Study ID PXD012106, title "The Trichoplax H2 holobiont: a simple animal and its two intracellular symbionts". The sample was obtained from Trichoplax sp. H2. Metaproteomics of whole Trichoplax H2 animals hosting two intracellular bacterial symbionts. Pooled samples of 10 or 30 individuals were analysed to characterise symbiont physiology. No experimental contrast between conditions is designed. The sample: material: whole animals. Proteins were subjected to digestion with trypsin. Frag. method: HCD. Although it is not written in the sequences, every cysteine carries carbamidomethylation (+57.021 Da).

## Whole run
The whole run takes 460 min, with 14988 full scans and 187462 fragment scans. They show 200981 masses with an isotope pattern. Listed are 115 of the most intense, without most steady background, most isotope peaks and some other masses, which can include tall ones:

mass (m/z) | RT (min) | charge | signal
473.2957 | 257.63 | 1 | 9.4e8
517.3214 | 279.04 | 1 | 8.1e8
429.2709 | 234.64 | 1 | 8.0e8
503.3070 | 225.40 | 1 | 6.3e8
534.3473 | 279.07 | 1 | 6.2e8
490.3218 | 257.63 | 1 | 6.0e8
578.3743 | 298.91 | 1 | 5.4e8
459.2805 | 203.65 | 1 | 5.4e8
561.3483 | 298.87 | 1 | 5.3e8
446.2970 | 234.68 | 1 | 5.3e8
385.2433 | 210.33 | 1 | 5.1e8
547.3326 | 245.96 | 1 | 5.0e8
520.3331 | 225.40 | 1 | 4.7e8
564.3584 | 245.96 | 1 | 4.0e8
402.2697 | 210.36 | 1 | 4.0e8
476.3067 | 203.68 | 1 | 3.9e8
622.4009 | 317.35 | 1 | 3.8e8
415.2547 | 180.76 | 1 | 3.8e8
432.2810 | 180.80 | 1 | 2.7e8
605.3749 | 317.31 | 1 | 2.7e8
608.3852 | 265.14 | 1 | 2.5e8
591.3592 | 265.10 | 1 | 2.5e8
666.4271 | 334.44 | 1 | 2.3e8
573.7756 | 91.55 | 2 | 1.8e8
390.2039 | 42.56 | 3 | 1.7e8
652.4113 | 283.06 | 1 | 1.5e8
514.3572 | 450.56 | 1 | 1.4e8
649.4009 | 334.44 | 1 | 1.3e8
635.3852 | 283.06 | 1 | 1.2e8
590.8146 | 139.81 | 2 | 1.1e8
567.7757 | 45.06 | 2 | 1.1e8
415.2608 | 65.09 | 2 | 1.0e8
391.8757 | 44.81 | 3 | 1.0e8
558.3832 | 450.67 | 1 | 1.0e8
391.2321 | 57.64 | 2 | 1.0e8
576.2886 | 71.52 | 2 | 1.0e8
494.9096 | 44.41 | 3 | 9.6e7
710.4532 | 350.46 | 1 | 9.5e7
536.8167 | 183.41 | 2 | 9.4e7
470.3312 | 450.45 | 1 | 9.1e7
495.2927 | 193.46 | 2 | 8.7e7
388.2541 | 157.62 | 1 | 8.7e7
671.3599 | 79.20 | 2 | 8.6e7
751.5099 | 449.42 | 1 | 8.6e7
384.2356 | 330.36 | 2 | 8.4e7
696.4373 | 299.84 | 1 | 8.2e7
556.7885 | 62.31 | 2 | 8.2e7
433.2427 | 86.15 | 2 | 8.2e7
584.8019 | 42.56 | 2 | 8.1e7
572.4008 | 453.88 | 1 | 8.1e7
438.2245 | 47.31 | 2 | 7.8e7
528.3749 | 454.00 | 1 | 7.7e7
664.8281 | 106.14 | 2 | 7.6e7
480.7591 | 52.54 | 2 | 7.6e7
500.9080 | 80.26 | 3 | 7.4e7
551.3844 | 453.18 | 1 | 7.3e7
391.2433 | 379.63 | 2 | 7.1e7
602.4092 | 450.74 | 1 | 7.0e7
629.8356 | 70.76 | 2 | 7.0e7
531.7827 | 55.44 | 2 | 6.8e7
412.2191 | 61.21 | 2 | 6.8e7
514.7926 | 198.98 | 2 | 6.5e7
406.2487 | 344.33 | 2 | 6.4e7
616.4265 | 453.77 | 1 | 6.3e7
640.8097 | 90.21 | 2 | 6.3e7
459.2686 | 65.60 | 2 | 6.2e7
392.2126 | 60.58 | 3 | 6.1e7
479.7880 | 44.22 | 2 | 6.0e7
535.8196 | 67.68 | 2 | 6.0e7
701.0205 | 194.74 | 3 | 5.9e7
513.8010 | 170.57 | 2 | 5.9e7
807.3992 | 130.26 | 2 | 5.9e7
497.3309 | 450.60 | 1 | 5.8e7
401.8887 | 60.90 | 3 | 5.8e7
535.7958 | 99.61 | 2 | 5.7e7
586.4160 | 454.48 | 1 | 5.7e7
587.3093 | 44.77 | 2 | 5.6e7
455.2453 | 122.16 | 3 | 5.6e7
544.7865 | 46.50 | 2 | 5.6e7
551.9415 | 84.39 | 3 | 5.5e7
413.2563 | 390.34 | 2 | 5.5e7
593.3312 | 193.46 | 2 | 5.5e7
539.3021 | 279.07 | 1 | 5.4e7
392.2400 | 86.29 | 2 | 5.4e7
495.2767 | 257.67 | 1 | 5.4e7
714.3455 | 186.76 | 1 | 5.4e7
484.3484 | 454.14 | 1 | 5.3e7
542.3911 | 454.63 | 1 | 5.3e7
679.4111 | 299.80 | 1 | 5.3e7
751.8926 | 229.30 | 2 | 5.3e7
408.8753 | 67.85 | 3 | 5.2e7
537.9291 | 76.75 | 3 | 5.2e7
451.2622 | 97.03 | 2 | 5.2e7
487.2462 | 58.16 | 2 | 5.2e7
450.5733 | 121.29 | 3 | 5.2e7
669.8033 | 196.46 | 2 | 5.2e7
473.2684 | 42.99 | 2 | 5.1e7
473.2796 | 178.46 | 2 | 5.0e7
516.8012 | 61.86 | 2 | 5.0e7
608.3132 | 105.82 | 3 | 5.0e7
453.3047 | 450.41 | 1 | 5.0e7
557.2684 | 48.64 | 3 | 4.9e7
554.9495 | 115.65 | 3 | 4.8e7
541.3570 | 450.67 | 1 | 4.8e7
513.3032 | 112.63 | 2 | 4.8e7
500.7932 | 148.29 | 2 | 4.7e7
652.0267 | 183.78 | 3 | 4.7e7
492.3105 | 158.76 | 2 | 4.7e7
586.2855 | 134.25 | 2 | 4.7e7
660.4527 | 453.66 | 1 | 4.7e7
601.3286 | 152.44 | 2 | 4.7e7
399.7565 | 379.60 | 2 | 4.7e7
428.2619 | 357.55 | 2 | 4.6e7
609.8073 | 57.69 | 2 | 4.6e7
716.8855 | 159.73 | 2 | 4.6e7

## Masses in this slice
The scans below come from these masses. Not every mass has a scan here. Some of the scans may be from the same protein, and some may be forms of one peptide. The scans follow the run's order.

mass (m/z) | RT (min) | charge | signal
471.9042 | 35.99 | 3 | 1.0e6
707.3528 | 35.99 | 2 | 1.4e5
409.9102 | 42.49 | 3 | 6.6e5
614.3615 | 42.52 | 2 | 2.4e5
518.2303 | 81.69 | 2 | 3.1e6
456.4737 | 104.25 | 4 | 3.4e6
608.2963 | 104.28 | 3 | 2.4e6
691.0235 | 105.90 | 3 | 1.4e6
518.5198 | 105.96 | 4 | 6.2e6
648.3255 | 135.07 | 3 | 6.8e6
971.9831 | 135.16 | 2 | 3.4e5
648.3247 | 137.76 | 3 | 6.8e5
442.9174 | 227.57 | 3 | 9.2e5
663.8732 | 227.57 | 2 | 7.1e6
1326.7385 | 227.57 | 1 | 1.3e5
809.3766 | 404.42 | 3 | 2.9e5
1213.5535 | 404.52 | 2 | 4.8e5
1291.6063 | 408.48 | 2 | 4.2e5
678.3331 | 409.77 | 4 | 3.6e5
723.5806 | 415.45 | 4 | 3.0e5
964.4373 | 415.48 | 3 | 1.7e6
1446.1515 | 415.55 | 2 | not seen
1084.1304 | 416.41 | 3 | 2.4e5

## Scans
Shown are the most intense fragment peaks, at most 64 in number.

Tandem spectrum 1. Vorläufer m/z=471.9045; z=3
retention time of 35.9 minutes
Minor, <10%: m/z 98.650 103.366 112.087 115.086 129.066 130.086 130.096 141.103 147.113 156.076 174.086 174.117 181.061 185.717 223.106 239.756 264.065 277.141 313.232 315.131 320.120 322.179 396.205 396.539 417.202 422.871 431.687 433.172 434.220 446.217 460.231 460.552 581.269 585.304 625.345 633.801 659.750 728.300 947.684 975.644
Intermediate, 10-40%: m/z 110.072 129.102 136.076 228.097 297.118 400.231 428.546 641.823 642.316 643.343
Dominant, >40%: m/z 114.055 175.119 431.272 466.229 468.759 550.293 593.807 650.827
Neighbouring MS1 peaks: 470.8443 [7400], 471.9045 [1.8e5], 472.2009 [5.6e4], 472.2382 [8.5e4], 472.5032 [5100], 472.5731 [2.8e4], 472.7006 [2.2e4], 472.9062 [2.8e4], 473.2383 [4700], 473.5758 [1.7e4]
Match: [Acetyl]-ANSYHRPDQKR - very strong, 99%
From: Transketolase (TRIADDRAFT_37809, B3S0U4, Trichoplax adhaerens)
Peaks accounted for:
110.072  imm. H
112.087  imm. R-NH3
114.055  b1
136.076  imm. Y
175.119  y1
228.097  b2
297.118  b3-H2O
315.131  b3
322.179  y5 2+
396.205  y9 3+
396.539  y9 3+ M+1
400.231  y6 2+
431.272  y3
434.220  y10 3+
466.229  precursor-NH3 3+
468.759  y7 2+
550.293  y8 2+
593.807  y9 2+
625.345  y5-H2O
641.823  y10-H2O 2+
642.316  y10-NH3 2+
650.827  y10 2+

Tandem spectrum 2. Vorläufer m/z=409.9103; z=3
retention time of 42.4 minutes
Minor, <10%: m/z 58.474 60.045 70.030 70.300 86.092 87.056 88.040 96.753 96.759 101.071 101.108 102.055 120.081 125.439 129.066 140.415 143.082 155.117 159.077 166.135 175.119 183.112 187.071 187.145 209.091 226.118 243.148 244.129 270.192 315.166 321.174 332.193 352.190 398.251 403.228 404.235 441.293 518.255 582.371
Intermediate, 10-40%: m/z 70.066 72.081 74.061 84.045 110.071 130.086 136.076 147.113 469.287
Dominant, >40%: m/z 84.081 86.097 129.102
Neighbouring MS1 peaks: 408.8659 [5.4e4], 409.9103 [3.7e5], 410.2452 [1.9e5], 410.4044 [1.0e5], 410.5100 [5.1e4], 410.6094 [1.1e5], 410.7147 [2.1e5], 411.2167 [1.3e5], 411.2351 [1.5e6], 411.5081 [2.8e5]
Match: RIQALKDAANK - very strong, 99%
From: Transketolase (TRIADDRAFT_37809, B3S0U4, Trichoplax adhaerens)
Peaks accounted for:
74.061  y1 2+
84.045  imm. Q-NH3
84.081  imm. K-NH3
86.097  imm. L/I
87.056  imm. N
88.040  imm. D
101.071  imm. Q
101.108  imm. K
129.102  y1-H2O
130.086  y1-NH3
147.113  y1
244.129  y2-NH3
270.192  b2
315.166  y3-NH3
332.193  y3
398.251  b3
403.228  y4
404.235  precursor-NH3 3+
441.293  a4
469.287  b4
518.255  y5
582.371  b5

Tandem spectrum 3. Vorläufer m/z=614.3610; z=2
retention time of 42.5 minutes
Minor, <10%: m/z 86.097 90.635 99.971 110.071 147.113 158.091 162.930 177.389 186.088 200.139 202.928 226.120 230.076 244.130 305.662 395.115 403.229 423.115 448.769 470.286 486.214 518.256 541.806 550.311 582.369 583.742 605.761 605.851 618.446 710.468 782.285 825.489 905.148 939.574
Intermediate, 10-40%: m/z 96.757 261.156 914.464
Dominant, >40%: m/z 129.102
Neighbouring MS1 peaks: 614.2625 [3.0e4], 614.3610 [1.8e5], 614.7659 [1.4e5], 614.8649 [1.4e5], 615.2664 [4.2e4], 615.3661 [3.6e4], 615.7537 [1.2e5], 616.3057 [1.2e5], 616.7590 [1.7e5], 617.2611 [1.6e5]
The same neutral mass as scan 2, in a different charge state and at about the same time. Recurring here: that scan's b5, y1, y4 and y5.
Match: RIQALKDAANK - very strong, 99%
From: Transketolase (TRIADDRAFT_37809, B3S0U4, Trichoplax adhaerens)
Peaks accounted for:
86.097  imm. L/I
129.102  y1-H2O
147.113  y1
244.130  y2-NH3
261.156  y2
403.229  y4
448.769  b8 2+
518.256  y5
582.369  b5
605.851  precursor-NH3 2+
710.468  b6
825.489  b7

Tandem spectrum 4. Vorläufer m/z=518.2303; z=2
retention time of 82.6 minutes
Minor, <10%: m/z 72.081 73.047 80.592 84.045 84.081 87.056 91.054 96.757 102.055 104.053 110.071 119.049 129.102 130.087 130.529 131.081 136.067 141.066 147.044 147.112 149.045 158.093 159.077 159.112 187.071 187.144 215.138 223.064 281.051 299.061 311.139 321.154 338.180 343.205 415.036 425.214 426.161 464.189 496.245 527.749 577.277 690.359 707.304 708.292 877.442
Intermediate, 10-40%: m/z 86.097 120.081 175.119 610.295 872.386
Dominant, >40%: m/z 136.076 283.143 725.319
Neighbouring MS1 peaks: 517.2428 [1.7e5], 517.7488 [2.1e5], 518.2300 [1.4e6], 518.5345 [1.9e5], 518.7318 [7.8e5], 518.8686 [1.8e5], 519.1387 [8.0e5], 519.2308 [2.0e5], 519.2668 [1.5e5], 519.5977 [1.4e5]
Match: YFDNASYR - very strong, 99%
From: Transketolase (TRIADDRAFT_37809, B3S0U4, Trichoplax adhaerens)
Peaks accounted for:
87.056  imm. N
120.081  imm. F
131.081  int AS-CO
136.076  imm. Y
141.066  int AS-H2O
158.093  y1-NH3
159.077  int AS
175.119  y1
283.143  a2
311.139  b2
321.154  y2-NH3
338.180  y2
425.214  y3
426.161  b3
496.245  y4
610.295  y5
707.304  y6-H2O
708.292  y6-NH3
725.319  y6
872.386  y7

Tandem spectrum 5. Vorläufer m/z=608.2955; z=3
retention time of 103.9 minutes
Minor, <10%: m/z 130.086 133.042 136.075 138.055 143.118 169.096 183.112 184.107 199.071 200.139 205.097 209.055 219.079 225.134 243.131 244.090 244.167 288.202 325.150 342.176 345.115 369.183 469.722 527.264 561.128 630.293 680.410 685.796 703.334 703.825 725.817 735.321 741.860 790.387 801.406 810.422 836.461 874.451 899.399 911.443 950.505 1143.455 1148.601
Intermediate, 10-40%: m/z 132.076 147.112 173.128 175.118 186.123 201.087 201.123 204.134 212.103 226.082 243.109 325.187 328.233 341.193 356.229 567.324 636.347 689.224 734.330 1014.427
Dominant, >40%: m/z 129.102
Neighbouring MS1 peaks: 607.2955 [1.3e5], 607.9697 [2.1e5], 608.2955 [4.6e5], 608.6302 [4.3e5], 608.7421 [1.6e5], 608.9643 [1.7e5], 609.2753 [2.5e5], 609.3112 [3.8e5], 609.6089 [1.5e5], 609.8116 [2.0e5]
Match: GKGIPNIEDEENWHGK - very strong, 99%
From: Transketolase (TRIADDRAFT_37809, B3S0U4, Trichoplax adhaerens)
Peaks accounted for:
129.102  y1-H2O
130.086  y1-NH3
147.112  y1
169.096  b2-NH3
186.123  b2
204.134  y2
225.134  b3-H2O
325.187  int IPN
328.233  a4
341.193  y3
356.229  b4
567.324  b6
680.410  b7
685.796  y11 2+
725.817  y12-NH3 2+
734.330  y12 2+
899.399  y7
1014.427  y8

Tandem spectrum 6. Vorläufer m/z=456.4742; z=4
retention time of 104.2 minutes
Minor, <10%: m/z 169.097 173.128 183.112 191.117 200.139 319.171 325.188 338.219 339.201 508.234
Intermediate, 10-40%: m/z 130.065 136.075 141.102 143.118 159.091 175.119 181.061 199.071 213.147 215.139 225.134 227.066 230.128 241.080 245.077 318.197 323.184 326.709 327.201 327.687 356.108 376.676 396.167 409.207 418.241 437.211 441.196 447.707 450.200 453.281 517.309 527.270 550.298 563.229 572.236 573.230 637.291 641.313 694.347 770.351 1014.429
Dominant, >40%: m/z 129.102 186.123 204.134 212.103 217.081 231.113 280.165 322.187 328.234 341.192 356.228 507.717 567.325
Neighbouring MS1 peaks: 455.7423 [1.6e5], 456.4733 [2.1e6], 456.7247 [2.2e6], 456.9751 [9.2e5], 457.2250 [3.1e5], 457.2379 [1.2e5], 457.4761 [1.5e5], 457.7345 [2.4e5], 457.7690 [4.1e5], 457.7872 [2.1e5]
The same neutral mass as scan 5, at another charge and at about the same time. Shared peaks include scan 5's b2, b4, b6, y2, y3 and y8.
Match: GKGIPNIEDEENWHGK - very strong, 99%
From: Transketolase (TRIADDRAFT_37809, B3S0U4, Trichoplax adhaerens)
Peaks accounted for:
129.102  y1-H2O
159.091  imm. W
169.097  b2-NH3
186.123  b2
204.134  y2
225.134  b3-H2O
323.184  y3-H2O
325.188  int IPN
328.234  a4
338.219  b4-H2O
339.201  b4-NH3
341.192  y3
356.228  b4
376.676  y6-H2O 2+
441.196  y7-H2O 2+
450.200  y7 2+
453.281  b5
507.717  y8 2+
527.270  y4
550.298  b6-NH3
563.229  y9-H2O 2+
567.325  b6
572.236  y9 2+
641.313  y5
770.351  y6
1014.429  y8

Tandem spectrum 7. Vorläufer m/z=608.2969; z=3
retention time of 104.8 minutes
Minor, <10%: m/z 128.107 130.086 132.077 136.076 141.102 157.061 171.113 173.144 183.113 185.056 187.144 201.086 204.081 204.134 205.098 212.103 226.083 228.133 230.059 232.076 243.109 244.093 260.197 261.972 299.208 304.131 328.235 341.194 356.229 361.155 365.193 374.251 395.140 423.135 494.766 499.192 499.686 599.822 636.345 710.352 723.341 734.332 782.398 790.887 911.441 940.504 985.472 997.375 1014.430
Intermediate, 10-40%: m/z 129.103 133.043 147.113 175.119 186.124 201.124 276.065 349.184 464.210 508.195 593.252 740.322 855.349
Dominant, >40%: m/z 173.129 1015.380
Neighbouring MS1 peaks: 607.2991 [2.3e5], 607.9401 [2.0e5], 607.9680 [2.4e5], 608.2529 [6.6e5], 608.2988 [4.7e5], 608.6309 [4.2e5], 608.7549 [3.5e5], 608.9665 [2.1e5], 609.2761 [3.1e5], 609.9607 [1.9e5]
The same neutral mass as scan 6, at another charge. Shared peaks include scan 6's b2, b4, y2, y3 and y8.
Match: GKGIPNIEDEENWHGK - strong, 90%
From: Transketolase (TRIADDRAFT_37809, B3S0U4, Trichoplax adhaerens)
Peaks accounted for:
129.103  y1-H2O
130.086  y1-NH3
147.113  y1
186.124  b2
204.134  y2
328.235  a4
341.194  y3
356.229  b4
734.332  y12 2+
1014.430  y8
Likely co-fragmented peptide: SLCDFEDSSR (2+, m/z 608.25): y1 175.119, b2 201.124, y3 349.184, b3 361.155, y4 464.210, y5 593.252, y6 740.322, y7 855.349, y8 1015.380

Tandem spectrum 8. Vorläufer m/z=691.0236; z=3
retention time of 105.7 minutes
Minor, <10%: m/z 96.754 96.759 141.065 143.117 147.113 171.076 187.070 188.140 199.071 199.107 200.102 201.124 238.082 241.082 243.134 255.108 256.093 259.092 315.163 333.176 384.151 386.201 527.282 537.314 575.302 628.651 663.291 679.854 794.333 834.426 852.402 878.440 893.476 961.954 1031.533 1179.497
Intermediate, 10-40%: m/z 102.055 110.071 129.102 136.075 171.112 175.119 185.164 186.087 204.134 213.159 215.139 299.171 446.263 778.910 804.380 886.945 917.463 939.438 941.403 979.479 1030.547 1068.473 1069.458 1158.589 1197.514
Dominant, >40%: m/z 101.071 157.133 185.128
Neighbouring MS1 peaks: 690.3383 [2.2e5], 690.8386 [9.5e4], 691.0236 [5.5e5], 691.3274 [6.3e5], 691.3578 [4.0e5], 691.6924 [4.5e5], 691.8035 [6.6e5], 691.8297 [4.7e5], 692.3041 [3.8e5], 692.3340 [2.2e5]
Match: LGQSEPTSLQHNLEAYRK - very strong, 99%
From: Transketolase (TRIADDRAFT_37809, B3S0U4, Trichoplax adhaerens)
Peaks accounted for:
101.071  imm. Q
102.055  imm. E
110.071  imm. H
129.102  y1-H2O
136.075  imm. Y
143.117  a2
147.113  y1
171.112  b2
299.171  b3
386.201  b4
527.282  int PTSLQ
537.314  y4
679.854  y11 2+
778.910  y13 2+
834.426  y14-H2O 2+
878.440  y15-NH3 2+
886.945  y15 2+
893.476  y7
979.479  y17 2+
1030.547  y8
1158.589  y9
Likely co-fragmented peptide: ALEESNYELEGK (2+, m/z 691.33): b2 185.128, y2 204.134, y3 333.176, y5 575.302, y7 852.402, y8 939.438, y9 1068.473

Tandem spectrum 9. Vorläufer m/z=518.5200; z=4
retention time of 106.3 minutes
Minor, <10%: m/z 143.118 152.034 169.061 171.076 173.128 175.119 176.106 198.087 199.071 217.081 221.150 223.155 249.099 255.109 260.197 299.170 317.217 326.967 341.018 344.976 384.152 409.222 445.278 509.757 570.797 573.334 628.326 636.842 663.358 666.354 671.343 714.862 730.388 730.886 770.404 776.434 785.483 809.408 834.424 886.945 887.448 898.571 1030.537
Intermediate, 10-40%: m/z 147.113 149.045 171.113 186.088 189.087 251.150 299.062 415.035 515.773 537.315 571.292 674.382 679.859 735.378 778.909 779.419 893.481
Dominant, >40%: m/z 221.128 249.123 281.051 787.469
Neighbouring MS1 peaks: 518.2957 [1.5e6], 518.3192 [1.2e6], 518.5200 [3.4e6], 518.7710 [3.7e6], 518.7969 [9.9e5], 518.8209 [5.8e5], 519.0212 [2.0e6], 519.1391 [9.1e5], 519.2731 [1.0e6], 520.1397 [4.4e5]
Same neutral mass as scan 8, at another charge. Shared peaks include scan 8's b3, y1, y4, y7, y8, y11 2+, y13 2+ and y15 2+.
Match: LGQSEPTSLQHNLEAYRK - very strong, 99%
From: Transketolase (TRIADDRAFT_37809, B3S0U4, Trichoplax adhaerens)
Peaks accounted for:
143.118  a2
147.113  y1
171.113  b2
299.170  b3
515.773  y8 2+
537.315  y4
570.797  y9-H2O 2+
571.292  y9-NH3 2+
666.354  y5
671.343  y11-NH3 2+
679.859  y11 2+
730.388  y12 2+
770.404  y13-NH3 2+
778.909  y13 2+
834.424  y14-H2O 2+
886.945  y15 2+
887.448  y15 2+ M+1
893.481  y7
1030.537  y8
Likely co-fragmented peptide: TFITQQGIK (2+, m/z 518.30): b2 249.123, y2 260.197, y3 317.217, y4 445.278, y5 573.334, y6 674.382, y7 787.469

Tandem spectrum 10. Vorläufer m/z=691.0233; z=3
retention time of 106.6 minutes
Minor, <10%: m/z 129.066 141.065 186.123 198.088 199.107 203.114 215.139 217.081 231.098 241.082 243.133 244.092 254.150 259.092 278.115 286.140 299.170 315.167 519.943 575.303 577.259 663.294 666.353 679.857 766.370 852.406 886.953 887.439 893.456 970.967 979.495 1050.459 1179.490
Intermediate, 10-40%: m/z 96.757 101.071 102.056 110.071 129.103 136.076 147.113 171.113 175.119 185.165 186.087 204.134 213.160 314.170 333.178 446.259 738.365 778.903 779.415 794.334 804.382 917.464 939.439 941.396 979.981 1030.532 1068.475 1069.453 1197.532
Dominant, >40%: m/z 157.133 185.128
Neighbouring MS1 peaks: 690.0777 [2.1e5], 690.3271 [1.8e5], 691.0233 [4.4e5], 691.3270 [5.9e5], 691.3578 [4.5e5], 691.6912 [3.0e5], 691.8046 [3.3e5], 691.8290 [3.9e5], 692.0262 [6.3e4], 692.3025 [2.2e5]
The same precursor as scan 8. Recurring here: that scan's b2, b3, y1, y8, y11 2+, y13 2+, y15 2+ and y17 2+.
Match: LGQSEPTSLQHNLEAYRK - strong, 90%
From: Transketolase (TRIADDRAFT_37809, B3S0U4, Trichoplax adhaerens)
Peaks accounted for:
101.071  imm. Q
102.056  imm. E
110.071  imm. H
129.103  y1-H2O
136.076  imm. Y
147.113  y1
171.113  b2
299.170  b3
666.353  y5
679.857  y11 2+
778.903  y13 2+
886.953  y15 2+
970.967  y17-NH3 2+
979.495  y17 2+
1030.532  y8
Likely co-fragmented peptide: ALEESNYELEGK (2+, m/z 691.33): b2 185.128, y2 204.134, b3 314.170, y3 333.178, y4 446.259, y5 575.303, y6 738.365, y7 852.406, y8 939.439, y9 1068.475

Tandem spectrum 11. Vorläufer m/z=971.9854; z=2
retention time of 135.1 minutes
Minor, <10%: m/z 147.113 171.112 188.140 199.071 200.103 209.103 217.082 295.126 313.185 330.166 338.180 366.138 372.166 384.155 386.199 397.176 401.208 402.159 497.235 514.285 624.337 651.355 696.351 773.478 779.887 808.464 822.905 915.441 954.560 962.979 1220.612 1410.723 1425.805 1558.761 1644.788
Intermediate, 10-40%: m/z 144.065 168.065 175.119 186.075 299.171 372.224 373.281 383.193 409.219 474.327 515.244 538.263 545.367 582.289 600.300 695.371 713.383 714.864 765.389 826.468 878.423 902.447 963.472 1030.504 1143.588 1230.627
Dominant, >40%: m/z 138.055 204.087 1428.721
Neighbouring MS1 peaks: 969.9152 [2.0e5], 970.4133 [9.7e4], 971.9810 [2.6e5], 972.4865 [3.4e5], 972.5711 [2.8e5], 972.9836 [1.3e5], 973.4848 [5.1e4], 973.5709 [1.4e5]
Relative to scan 10, the neutral mass is about 128.09 Da lighter. The peaks in common include that scan's b2 and b3. Shifted by that mass, divided by the ion's charge: scan 10's y5 to 538.263 (y4 here), y8 to 902.447 (y7 here), y13 2+ to 714.864 (y12 2+ here), y15 2+ to 822.905 (y14 2+ here), y17 2+ to 915.441 (y16 2+ here).
Match: LGQSEPTSLQHNLEAYR - very strong, 99%
From: Transketolase (TRIADDRAFT_37809, B3S0U4, Trichoplax adhaerens)
Peaks accounted for:
171.112  b2
175.119  y1
199.071  int SE-H2O
217.082  int SE
299.171  b3
338.180  y2
386.199  b4
402.159  int GQSE
409.219  y3
497.235  b5-H2O
515.244  b5
538.263  y4
714.864  y12 2+
765.389  y6
822.905  y14 2+
878.423  y15-NH3 2+
902.447  y7
915.441  y16 2+
962.979  precursor-H2O 2+
963.472  precursor-NH3 2+
1030.504  y8
1143.588  y9
1230.627  y10
1410.723  y12-H2O
1428.721  y12
1644.788  y14

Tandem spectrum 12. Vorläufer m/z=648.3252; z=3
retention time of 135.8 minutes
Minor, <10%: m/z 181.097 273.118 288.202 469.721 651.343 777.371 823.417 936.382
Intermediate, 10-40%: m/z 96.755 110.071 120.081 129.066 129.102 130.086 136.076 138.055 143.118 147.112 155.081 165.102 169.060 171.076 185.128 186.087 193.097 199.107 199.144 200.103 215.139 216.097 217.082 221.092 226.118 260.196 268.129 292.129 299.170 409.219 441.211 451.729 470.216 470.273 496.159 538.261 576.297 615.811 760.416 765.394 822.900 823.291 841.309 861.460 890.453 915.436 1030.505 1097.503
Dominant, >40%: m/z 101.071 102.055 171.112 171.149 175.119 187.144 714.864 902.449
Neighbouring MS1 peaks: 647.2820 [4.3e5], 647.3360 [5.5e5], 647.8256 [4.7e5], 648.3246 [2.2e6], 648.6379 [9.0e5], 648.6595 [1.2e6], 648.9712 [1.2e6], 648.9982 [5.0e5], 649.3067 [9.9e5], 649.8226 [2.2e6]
Same neutral mass as scan 11, at another charge. The peaks in common include that scan's y3, y4, y6, y7, y8, y12 2+, y14 2+ and y16 2+.
Match: LGQSEPTSLQHNLEAYR - very strong, 99%
From: Transketolase (TRIADDRAFT_37809, B3S0U4, Trichoplax adhaerens)
Peaks accounted for:
101.071  imm. Q
102.055  imm. E
110.071  imm. H
136.076  imm. Y
143.118  a2
171.112  b2
175.119  y1
273.118  int GQS
299.170  b3
409.219  y3
451.729  y7 2+
538.261  y4
615.811  y10 2+
651.343  y5
714.864  y12 2+
765.394  y6
822.900  y14 2+
902.449  y7
915.436  y16 2+
1030.505  y8
Likely co-fragmented peptide: ECSHPTEIETLANSDIK (3+, m/z 648.64): y1 147.112, y2 260.196, y5 576.297, y7 760.416, b7 841.309, y8 861.460

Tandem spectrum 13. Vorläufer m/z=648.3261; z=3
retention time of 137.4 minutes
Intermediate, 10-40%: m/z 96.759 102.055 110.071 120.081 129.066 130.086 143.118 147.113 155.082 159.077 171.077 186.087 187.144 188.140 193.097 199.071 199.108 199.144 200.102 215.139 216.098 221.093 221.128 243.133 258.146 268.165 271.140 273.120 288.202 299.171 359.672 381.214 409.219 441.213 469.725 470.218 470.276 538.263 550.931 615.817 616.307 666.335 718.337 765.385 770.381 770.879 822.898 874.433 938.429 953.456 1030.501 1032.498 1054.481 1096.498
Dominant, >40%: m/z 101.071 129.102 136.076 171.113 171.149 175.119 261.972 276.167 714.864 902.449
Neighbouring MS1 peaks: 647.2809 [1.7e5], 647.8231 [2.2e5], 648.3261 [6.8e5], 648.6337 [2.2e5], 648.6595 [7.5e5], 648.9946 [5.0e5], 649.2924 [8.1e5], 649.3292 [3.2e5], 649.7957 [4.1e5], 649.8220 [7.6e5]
Same neutral mass as scan 11, in a different charge state, but 2 min later. The peaks in common include scan 11's y1, y3, y4, y6, y7, y8, y12 2+ and y14 2+.
Match: LGQSEPTSLQHNLEAYR - very strong, 99%
From: Transketolase (TRIADDRAFT_37809, B3S0U4, Trichoplax adhaerens)
Peaks accounted for:
101.071  imm. Q
102.055  imm. E
110.071  imm. H
136.076  imm. Y
143.118  a2
171.113  b2
175.119  y1
273.120  int GQS
299.171  b3
409.219  y3
538.263  y4
615.817  y10 2+
666.335  y11 2+
714.864  y12 2+
765.385  y6
770.381  y13-H2O 2+
770.879  y13-NH3 2+
822.898  y14 2+
902.449  y7
1030.501  y8

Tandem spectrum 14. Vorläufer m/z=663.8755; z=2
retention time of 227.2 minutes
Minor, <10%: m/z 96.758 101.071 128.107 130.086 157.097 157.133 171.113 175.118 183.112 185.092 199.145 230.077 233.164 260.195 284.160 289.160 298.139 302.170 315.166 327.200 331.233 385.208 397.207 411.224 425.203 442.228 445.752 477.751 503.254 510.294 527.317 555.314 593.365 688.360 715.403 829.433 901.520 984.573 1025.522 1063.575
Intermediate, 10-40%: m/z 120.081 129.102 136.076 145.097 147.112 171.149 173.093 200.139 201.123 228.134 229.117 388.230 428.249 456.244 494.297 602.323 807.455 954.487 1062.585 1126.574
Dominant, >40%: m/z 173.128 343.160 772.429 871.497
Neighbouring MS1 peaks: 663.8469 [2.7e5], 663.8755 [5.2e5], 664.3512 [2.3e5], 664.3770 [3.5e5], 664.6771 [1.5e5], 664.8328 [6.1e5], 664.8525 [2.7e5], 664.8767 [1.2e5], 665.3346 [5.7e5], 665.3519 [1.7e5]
Match: LDNLVGIVDVNR - very strong, 99%
From: Transketolase (TRIADDRAFT_37809, B3S0U4, Trichoplax adhaerens)
Peaks accounted for:
129.102  int VG-CO
157.097  int VG
171.113  int GI
175.118  y1
200.139  int NL-CO
201.123  a2
228.134  int NL
229.117  b2
230.077  int DN
289.160  y2
315.166  a3
327.200  int NLV
343.160  b3
385.208  int GIVD
388.230  y3
428.249  a4
442.228  int DNLV
456.244  b4
503.254  y4
527.317  a5
555.314  b5
602.323  y5
715.403  y6
772.429  y7
807.455  b8-NH3
871.497  y8
984.573  y9
Likely co-fragmented peptide: TVTAM[Oxidation]DVVYALK (2+, m/z 663.85): y1 147.112, y2 260.195, b3 302.170, y3 331.233, y4 494.297, y5 593.365, y8 954.487, y10 1126.574

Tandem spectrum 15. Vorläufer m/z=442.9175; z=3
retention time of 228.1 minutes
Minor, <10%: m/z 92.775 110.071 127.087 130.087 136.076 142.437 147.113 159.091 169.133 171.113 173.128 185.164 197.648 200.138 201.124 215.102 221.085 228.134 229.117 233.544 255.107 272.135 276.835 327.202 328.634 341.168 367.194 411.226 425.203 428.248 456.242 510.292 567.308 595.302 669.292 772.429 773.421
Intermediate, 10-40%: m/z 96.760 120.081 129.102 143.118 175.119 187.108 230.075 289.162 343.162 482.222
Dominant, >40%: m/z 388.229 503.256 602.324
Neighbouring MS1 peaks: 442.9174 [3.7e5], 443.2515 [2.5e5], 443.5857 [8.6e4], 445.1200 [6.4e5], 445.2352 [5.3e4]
Same neutral mass as scan 14, at another charge. The peaks in common include that scan's b3, b4, y1, y2, y3, y4, y5 and y7.
Match: LDNLVGIVDVNR - very strong, 99%
From: Transketolase (TRIADDRAFT_37809, B3S0U4, Trichoplax adhaerens)
Peaks accounted for:
143.118  int GI-CO
171.113  int GI
175.119  y1
187.108  int VD-CO
200.138  int NL-CO
201.124  a2
215.102  int VD
228.134  int NL
229.117  b2
230.075  int DN
272.135  y2-NH3
289.162  y2
327.202  int NLV
343.162  b3
388.229  y3
428.248  a4
456.242  b4
503.256  y4
595.302  b6-NH3
602.324  y5
772.429  y7

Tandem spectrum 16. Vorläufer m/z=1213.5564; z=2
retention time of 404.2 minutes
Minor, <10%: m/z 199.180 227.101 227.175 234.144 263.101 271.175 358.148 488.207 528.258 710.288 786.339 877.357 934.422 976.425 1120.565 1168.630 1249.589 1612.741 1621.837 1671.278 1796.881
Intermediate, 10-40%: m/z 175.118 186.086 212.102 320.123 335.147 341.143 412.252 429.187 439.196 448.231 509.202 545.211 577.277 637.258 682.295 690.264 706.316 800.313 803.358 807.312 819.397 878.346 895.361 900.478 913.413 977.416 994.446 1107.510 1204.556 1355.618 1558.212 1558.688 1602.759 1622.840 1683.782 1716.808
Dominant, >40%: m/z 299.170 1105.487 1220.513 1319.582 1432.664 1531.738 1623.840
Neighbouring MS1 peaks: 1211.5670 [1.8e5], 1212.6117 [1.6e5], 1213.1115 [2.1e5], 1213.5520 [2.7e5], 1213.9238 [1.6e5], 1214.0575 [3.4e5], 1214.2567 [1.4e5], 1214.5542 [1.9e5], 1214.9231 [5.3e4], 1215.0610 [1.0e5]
Match: FDGFGWNAVIVDGNDIEELCR - very strong, 99%
From: Transketolase (TRIADDRAFT_37809, B3S0U4, Trichoplax adhaerens)
Peaks accounted for:
175.118  y1
186.086  int NA
263.101  b2
320.123  b3
335.147  y2
358.148  int GWN
429.187  int GWNA
448.231  y3
577.277  y4
682.295  a6
706.316  y5
710.288  b6
807.312  b7-NH3
819.397  y6
877.357  b8-H2O
878.346  b8-NH3
895.361  b8
934.422  y7
976.425  b9-H2O
977.416  b9-NH3
1105.487  y9
1107.510  b10
1220.513  y10
1319.582  y11
1432.664  y12
1531.738  y13
1602.759  y14
1716.808  y15
Likely co-fragmented peptide: NPEFSDIPEDLGPLPEEWIVK (2+, m/z 1212.60): b2 212.102, b3 341.143, b6 690.264, y7 900.478, y14 1621.837

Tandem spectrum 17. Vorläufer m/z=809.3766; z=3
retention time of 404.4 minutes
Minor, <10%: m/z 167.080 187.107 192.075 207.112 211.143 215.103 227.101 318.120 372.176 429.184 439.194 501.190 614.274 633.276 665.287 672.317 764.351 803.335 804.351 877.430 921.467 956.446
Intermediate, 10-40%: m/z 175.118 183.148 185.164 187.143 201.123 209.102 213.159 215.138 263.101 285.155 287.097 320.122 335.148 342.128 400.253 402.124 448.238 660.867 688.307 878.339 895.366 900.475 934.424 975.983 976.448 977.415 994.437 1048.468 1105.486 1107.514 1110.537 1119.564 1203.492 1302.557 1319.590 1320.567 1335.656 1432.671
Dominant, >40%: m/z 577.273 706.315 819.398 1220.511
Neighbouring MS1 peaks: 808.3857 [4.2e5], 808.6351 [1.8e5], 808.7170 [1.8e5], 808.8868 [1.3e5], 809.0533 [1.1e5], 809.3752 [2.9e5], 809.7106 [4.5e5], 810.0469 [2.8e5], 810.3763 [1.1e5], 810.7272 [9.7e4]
The same neutral mass as scan 16, at another charge and at about the same time. Recurring here: scan 16's y4, y5, y6, y7, y9, y10, y11 and y12.
Match: FDGFGWNAVIVDGNDIEELCR - very strong, 99%
From: Transketolase (TRIADDRAFT_37809, B3S0U4, Trichoplax adhaerens)
Peaks accounted for:
175.118  y1
185.164  int VI-CO
187.107  int VD-CO
213.159  int VI
215.103  int VD
263.101  b2
285.155  int NAV
287.097  int DGN
318.120  y2-NH3
320.122  b3
335.148  y2
372.176  int IEE
402.124  int DGND
429.184  int GWNA
577.273  y4
688.307  y5-H2O
706.315  y5
819.398  y6
878.339  b8-NH3
895.366  b8
934.424  y7
977.415  b9-NH3
994.437  b9
1048.468  y8
1105.486  y9
1107.514  b10
1203.492  y10-NH3
1220.511  y10
1302.557  y11-NH3
1319.590  y11
1432.671  y12

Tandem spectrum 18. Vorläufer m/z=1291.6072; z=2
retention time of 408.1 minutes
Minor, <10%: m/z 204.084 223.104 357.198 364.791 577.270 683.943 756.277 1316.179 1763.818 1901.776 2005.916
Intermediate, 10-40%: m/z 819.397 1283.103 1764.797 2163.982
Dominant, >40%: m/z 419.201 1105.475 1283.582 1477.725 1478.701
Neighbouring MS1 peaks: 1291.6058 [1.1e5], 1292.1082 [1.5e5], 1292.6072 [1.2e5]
Relative to scan 17, this peptide measures about 156.09 Da heavier. Shared peaks include scan 17's y4, y6 and y9. Moved by the same mass: that scan's b2 to 419.201 (b3 here).
Match: RFDGFGWNAVIVDGNDIEELCR - weak, 60%
From: Transketolase (TRIADDRAFT_37809, B3S0U4, Trichoplax adhaerens), if the peptide is right
Peaks accounted for:
419.201  b3
577.270  y4
819.397  y6
1105.475  y9
1283.103  precursor-NH3 2+
1477.725  b13
1763.818  b16
2005.916  b18
2163.982  y19

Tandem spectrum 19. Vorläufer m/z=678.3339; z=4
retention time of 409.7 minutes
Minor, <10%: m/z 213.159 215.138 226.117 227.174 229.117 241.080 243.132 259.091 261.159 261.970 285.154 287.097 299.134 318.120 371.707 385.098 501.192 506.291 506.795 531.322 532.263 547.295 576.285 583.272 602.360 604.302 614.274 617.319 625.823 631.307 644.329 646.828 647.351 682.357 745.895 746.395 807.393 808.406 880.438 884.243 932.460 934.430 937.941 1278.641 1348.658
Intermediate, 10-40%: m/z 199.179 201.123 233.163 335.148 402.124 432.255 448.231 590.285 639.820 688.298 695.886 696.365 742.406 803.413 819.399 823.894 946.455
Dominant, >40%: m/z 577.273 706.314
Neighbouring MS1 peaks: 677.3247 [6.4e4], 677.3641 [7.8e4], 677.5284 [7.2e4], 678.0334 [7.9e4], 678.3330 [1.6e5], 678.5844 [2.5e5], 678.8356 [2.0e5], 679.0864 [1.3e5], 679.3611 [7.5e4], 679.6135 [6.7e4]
Compared with scan 17, this peptide measures about 284.20 Da heavier. The peaks in common include scan 17's y2, y4, y5, y6 and y7. Moved by the same mass: that scan's b2 to 547.295 (b4 here), b9 to 1278.641 (b11 here).
Match: KRFDGFGWNAVIVDGNDIEELCR - very strong, 99%
From: Transketolase (TRIADDRAFT_37809, B3S0U4, Trichoplax adhaerens)
Peaks accounted for:
201.123  int DI-CO
213.159  int VI
215.138  int IE-CO
229.117  int DI
241.080  int EE-H2O
243.132  int IE
259.091  int EE
285.154  int NAV
287.097  int DGN
318.120  y2-NH3
335.148  y2
402.124  int DGND
448.231  y3
547.295  b4
577.273  y4
590.285  b10 2+
631.307  b17 3+
639.820  b11 2+
688.298  y5-H2O
696.365  b12 2+
706.314  y5
745.895  b13 2+
746.395  b13 2+ M+1
803.413  b14 2+
808.406  b7
819.399  y6
934.430  y7
937.941  b17-NH3 2+
946.455  b17 2+
1278.641  b11

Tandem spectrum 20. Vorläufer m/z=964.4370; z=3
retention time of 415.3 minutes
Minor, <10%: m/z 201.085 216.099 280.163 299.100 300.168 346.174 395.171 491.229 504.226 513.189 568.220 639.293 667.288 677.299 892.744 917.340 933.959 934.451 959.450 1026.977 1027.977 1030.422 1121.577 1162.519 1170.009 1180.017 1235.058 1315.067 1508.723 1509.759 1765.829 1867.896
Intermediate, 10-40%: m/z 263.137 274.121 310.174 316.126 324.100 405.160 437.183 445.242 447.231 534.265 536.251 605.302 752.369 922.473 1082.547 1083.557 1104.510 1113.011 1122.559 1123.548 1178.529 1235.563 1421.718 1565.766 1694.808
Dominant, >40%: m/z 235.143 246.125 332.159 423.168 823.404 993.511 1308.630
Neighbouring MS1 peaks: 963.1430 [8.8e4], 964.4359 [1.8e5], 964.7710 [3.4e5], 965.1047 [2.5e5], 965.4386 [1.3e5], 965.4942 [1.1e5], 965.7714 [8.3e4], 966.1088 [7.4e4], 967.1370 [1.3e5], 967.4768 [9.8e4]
Match: VYCLMGDGETAEGSIWEAVAFASHYK - very strong, 99%
From: Transketolase (TRIADDRAFT_37809, B3S0U4, Trichoplax adhaerens)
Peaks accounted for:
201.085  int AE
235.143  a2
246.125  int CL-CO
263.137  b2
274.121  int CL
300.168  int IW
310.174  y2
316.126  int WE
324.100  int YC
395.171  a3
405.160  b3-H2O
423.168  b3
437.183  int YCL
447.231  y3
534.265  y4
536.251  b4
568.220  int YCLM
605.302  y5
639.293  a5
667.288  b5
752.369  y6
823.404  y7
922.473  y8
933.959  y17 2+
993.511  y9
1026.977  y19 2+
1113.011  y21 2+
1122.559  y10
1170.009  y22-NH3 2+
1178.529  y22 2+
1235.058  y23 2+
1235.563  y23 2+ M+1
1308.630  y11
1315.067  y24 2+
1421.718  y12
1565.766  y14
1694.808  y15
1765.829  y16

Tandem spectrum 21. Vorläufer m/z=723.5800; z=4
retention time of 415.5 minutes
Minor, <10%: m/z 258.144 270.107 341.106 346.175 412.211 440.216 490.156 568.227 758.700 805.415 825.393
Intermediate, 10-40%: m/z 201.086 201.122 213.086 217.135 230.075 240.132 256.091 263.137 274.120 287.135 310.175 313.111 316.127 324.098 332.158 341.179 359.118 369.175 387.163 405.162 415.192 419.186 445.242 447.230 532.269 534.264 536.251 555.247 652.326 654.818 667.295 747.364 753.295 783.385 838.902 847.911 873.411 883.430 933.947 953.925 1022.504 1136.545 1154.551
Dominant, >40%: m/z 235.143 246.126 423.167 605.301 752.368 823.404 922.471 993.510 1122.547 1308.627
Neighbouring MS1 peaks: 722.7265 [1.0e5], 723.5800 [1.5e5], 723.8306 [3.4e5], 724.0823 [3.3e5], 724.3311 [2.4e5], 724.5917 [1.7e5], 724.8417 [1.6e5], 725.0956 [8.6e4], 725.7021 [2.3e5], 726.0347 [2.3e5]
The same neutral mass as scan 20, at another charge and at about the same time. Recurring here: scan 20's y5, y6, y7, y8, y9, y10, y11 and y17 2+.
Match: VYCLMGDGETAEGSIWEAVAFASHYK - very strong, 99%
From: Transketolase (TRIADDRAFT_37809, B3S0U4, Trichoplax adhaerens)
Peaks accounted for:
201.086  int AE
201.122  int SI
230.075  int GDG
235.143  a2
240.132  int GSI-H2O
246.126  int CL-CO
258.144  int GSI
263.137  b2
274.120  int CL
310.175  y2
316.127  int WE
324.098  int YC
359.118  int GDGE
387.163  int WEA
405.162  int CLM
423.167  b3
447.230  y3
534.264  y4
536.251  b4
605.301  y5
654.818  y11 2+
667.295  b5
752.368  y6
783.385  y14 2+
823.404  y7
838.902  y15-H2O 2+
847.911  y15 2+
883.430  y16 2+
922.471  y8
933.947  y17 2+
993.510  y9
1122.547  y10
1308.627  y11

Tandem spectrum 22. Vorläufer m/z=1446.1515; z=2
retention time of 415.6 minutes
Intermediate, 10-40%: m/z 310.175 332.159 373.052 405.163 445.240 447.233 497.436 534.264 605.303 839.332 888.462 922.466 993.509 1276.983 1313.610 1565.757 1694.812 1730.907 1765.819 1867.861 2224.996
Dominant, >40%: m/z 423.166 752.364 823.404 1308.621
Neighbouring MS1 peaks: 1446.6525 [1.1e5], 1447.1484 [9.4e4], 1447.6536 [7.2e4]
The same neutral mass as scan 20, in a different charge state and at about the same time. Recurring here: scan 20's y6, y7, y8, y9, y11, y14, y15 and y16.
Match: VYCLMGDGETAEGSIWEAVAFASHYK - very strong, 99%
From: Transketolase (TRIADDRAFT_37809, B3S0U4, Trichoplax adhaerens)
Peaks accounted for:
310.175  y2
405.163  b3-H2O
423.166  b3
447.233  y3
534.264  y4
605.303  y5
752.364  y6
823.404  y7
839.332  b7
922.466  y8
993.509  y9
1308.621  y11
1565.757  y14
1694.812  y15
1765.819  y16
2224.996  y21

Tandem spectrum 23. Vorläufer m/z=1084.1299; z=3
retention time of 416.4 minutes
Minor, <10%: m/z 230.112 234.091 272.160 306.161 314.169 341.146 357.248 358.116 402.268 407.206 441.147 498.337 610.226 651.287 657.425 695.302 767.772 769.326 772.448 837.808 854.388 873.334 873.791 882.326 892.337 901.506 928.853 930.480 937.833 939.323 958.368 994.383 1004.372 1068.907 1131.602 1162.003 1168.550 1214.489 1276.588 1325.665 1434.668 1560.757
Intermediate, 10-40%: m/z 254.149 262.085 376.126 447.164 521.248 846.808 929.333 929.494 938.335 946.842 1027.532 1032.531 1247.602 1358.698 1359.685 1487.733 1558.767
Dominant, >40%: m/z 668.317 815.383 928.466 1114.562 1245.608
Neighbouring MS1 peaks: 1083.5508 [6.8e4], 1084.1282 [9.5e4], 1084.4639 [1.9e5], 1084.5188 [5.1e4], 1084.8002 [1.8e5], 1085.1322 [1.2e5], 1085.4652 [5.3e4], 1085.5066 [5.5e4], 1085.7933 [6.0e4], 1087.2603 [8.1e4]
Match: CTNASNSGHPTSCCSAAEIMSVLFFNTMR - very strong, 99%
From: Transketolase (TRIADDRAFT_37809, B3S0U4, Trichoplax adhaerens)
Peaks accounted for:
230.112  int SAA
234.091  a2
262.085  b2
306.161  y2
314.169  int AEI
358.116  b3-H2O
376.126  b3
407.206  y3
447.164  b4
521.248  y4
651.287  y5-NH3
668.317  y5
767.772  b14 2+
815.383  y6
837.808  b16-H2O 2+
846.808  b16 2+
882.326  b17 2+
928.466  y7
938.335  b18-NH3 2+
946.842  b18 2+
994.383  b19-H2O 2+
1027.532  y8
1068.907  b20 2+
1114.562  y9
1214.489  b12
1245.608  y10
1358.698  y11
1487.733  y12
1558.767  y13

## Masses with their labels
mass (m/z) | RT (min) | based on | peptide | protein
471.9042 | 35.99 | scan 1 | [Acetyl]-ANSYHRPDQKR | Transketolase (B3S0U4)
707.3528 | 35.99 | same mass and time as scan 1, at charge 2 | [Acetyl]-ANSYHRPDQKR | Transketolase (B3S0U4)
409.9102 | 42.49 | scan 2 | RIQALKDAANK | Transketolase (B3S0U4)
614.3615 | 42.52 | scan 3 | RIQALKDAANK | Transketolase (B3S0U4)
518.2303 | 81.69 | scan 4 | YFDNASYR | Transketolase (B3S0U4)
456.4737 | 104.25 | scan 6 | GKGIPNIEDEENWHGK | Transketolase (B3S0U4)
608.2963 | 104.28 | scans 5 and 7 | GKGIPNIEDEENWHGK | Transketolase (B3S0U4)
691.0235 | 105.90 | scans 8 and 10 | LGQSEPTSLQHNLEAYRK | Transketolase (B3S0U4)
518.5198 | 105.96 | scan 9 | LGQSEPTSLQHNLEAYRK | Transketolase (B3S0U4)
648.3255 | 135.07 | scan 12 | LGQSEPTSLQHNLEAYR | Transketolase (B3S0U4)
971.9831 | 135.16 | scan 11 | LGQSEPTSLQHNLEAYR | Transketolase (B3S0U4)
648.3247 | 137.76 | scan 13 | LGQSEPTSLQHNLEAYR | Transketolase (B3S0U4)
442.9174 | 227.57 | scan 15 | LDNLVGIVDVNR | Transketolase (B3S0U4)
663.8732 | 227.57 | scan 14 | LDNLVGIVDVNR | Transketolase (B3S0U4)
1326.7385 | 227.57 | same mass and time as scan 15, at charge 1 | LDNLVGIVDVNR | Transketolase (B3S0U4)
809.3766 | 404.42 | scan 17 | FDGFGWNAVIVDGNDIEELCR | Transketolase (B3S0U4)
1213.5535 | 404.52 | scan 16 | FDGFGWNAVIVDGNDIEELCR | Transketolase (B3S0U4)
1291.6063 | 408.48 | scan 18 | RFDGFGWNAVIVDGNDIEELCR (uncertain) | Transketolase (B3S0U4), if the peptide is right
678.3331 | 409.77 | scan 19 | KRFDGFGWNAVIVDGNDIEELCR | Transketolase (B3S0U4)
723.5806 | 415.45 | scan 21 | VYCLMGDGETAEGSIWEAVAFASHYK | Transketolase (B3S0U4)
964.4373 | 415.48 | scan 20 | VYCLMGDGETAEGSIWEAVAFASHYK | Transketolase (B3S0U4)
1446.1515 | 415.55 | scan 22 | VYCLMGDGETAEGSIWEAVAFASHYK | Transketolase (B3S0U4)
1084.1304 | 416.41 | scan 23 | CTNASNSGHPTSCCSAAEIMSVLFFNTMR | Transketolase (B3S0U4)

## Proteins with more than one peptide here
- Scans 1, 2, 3, 4, 5, 6, 7, 8, 9, 10, 11, 12, 13, 14, 15, 16, 17, 19, 20, 21, 22 and 23: 11 peptides of Transketolase (TRIADDRAFT_37809, B3S0U4, Trichoplax adhaerens). These scans cover residues 2-22, 30-58, 142-227 and 249-264 of its 624 residues. Scan 18 may belong here too.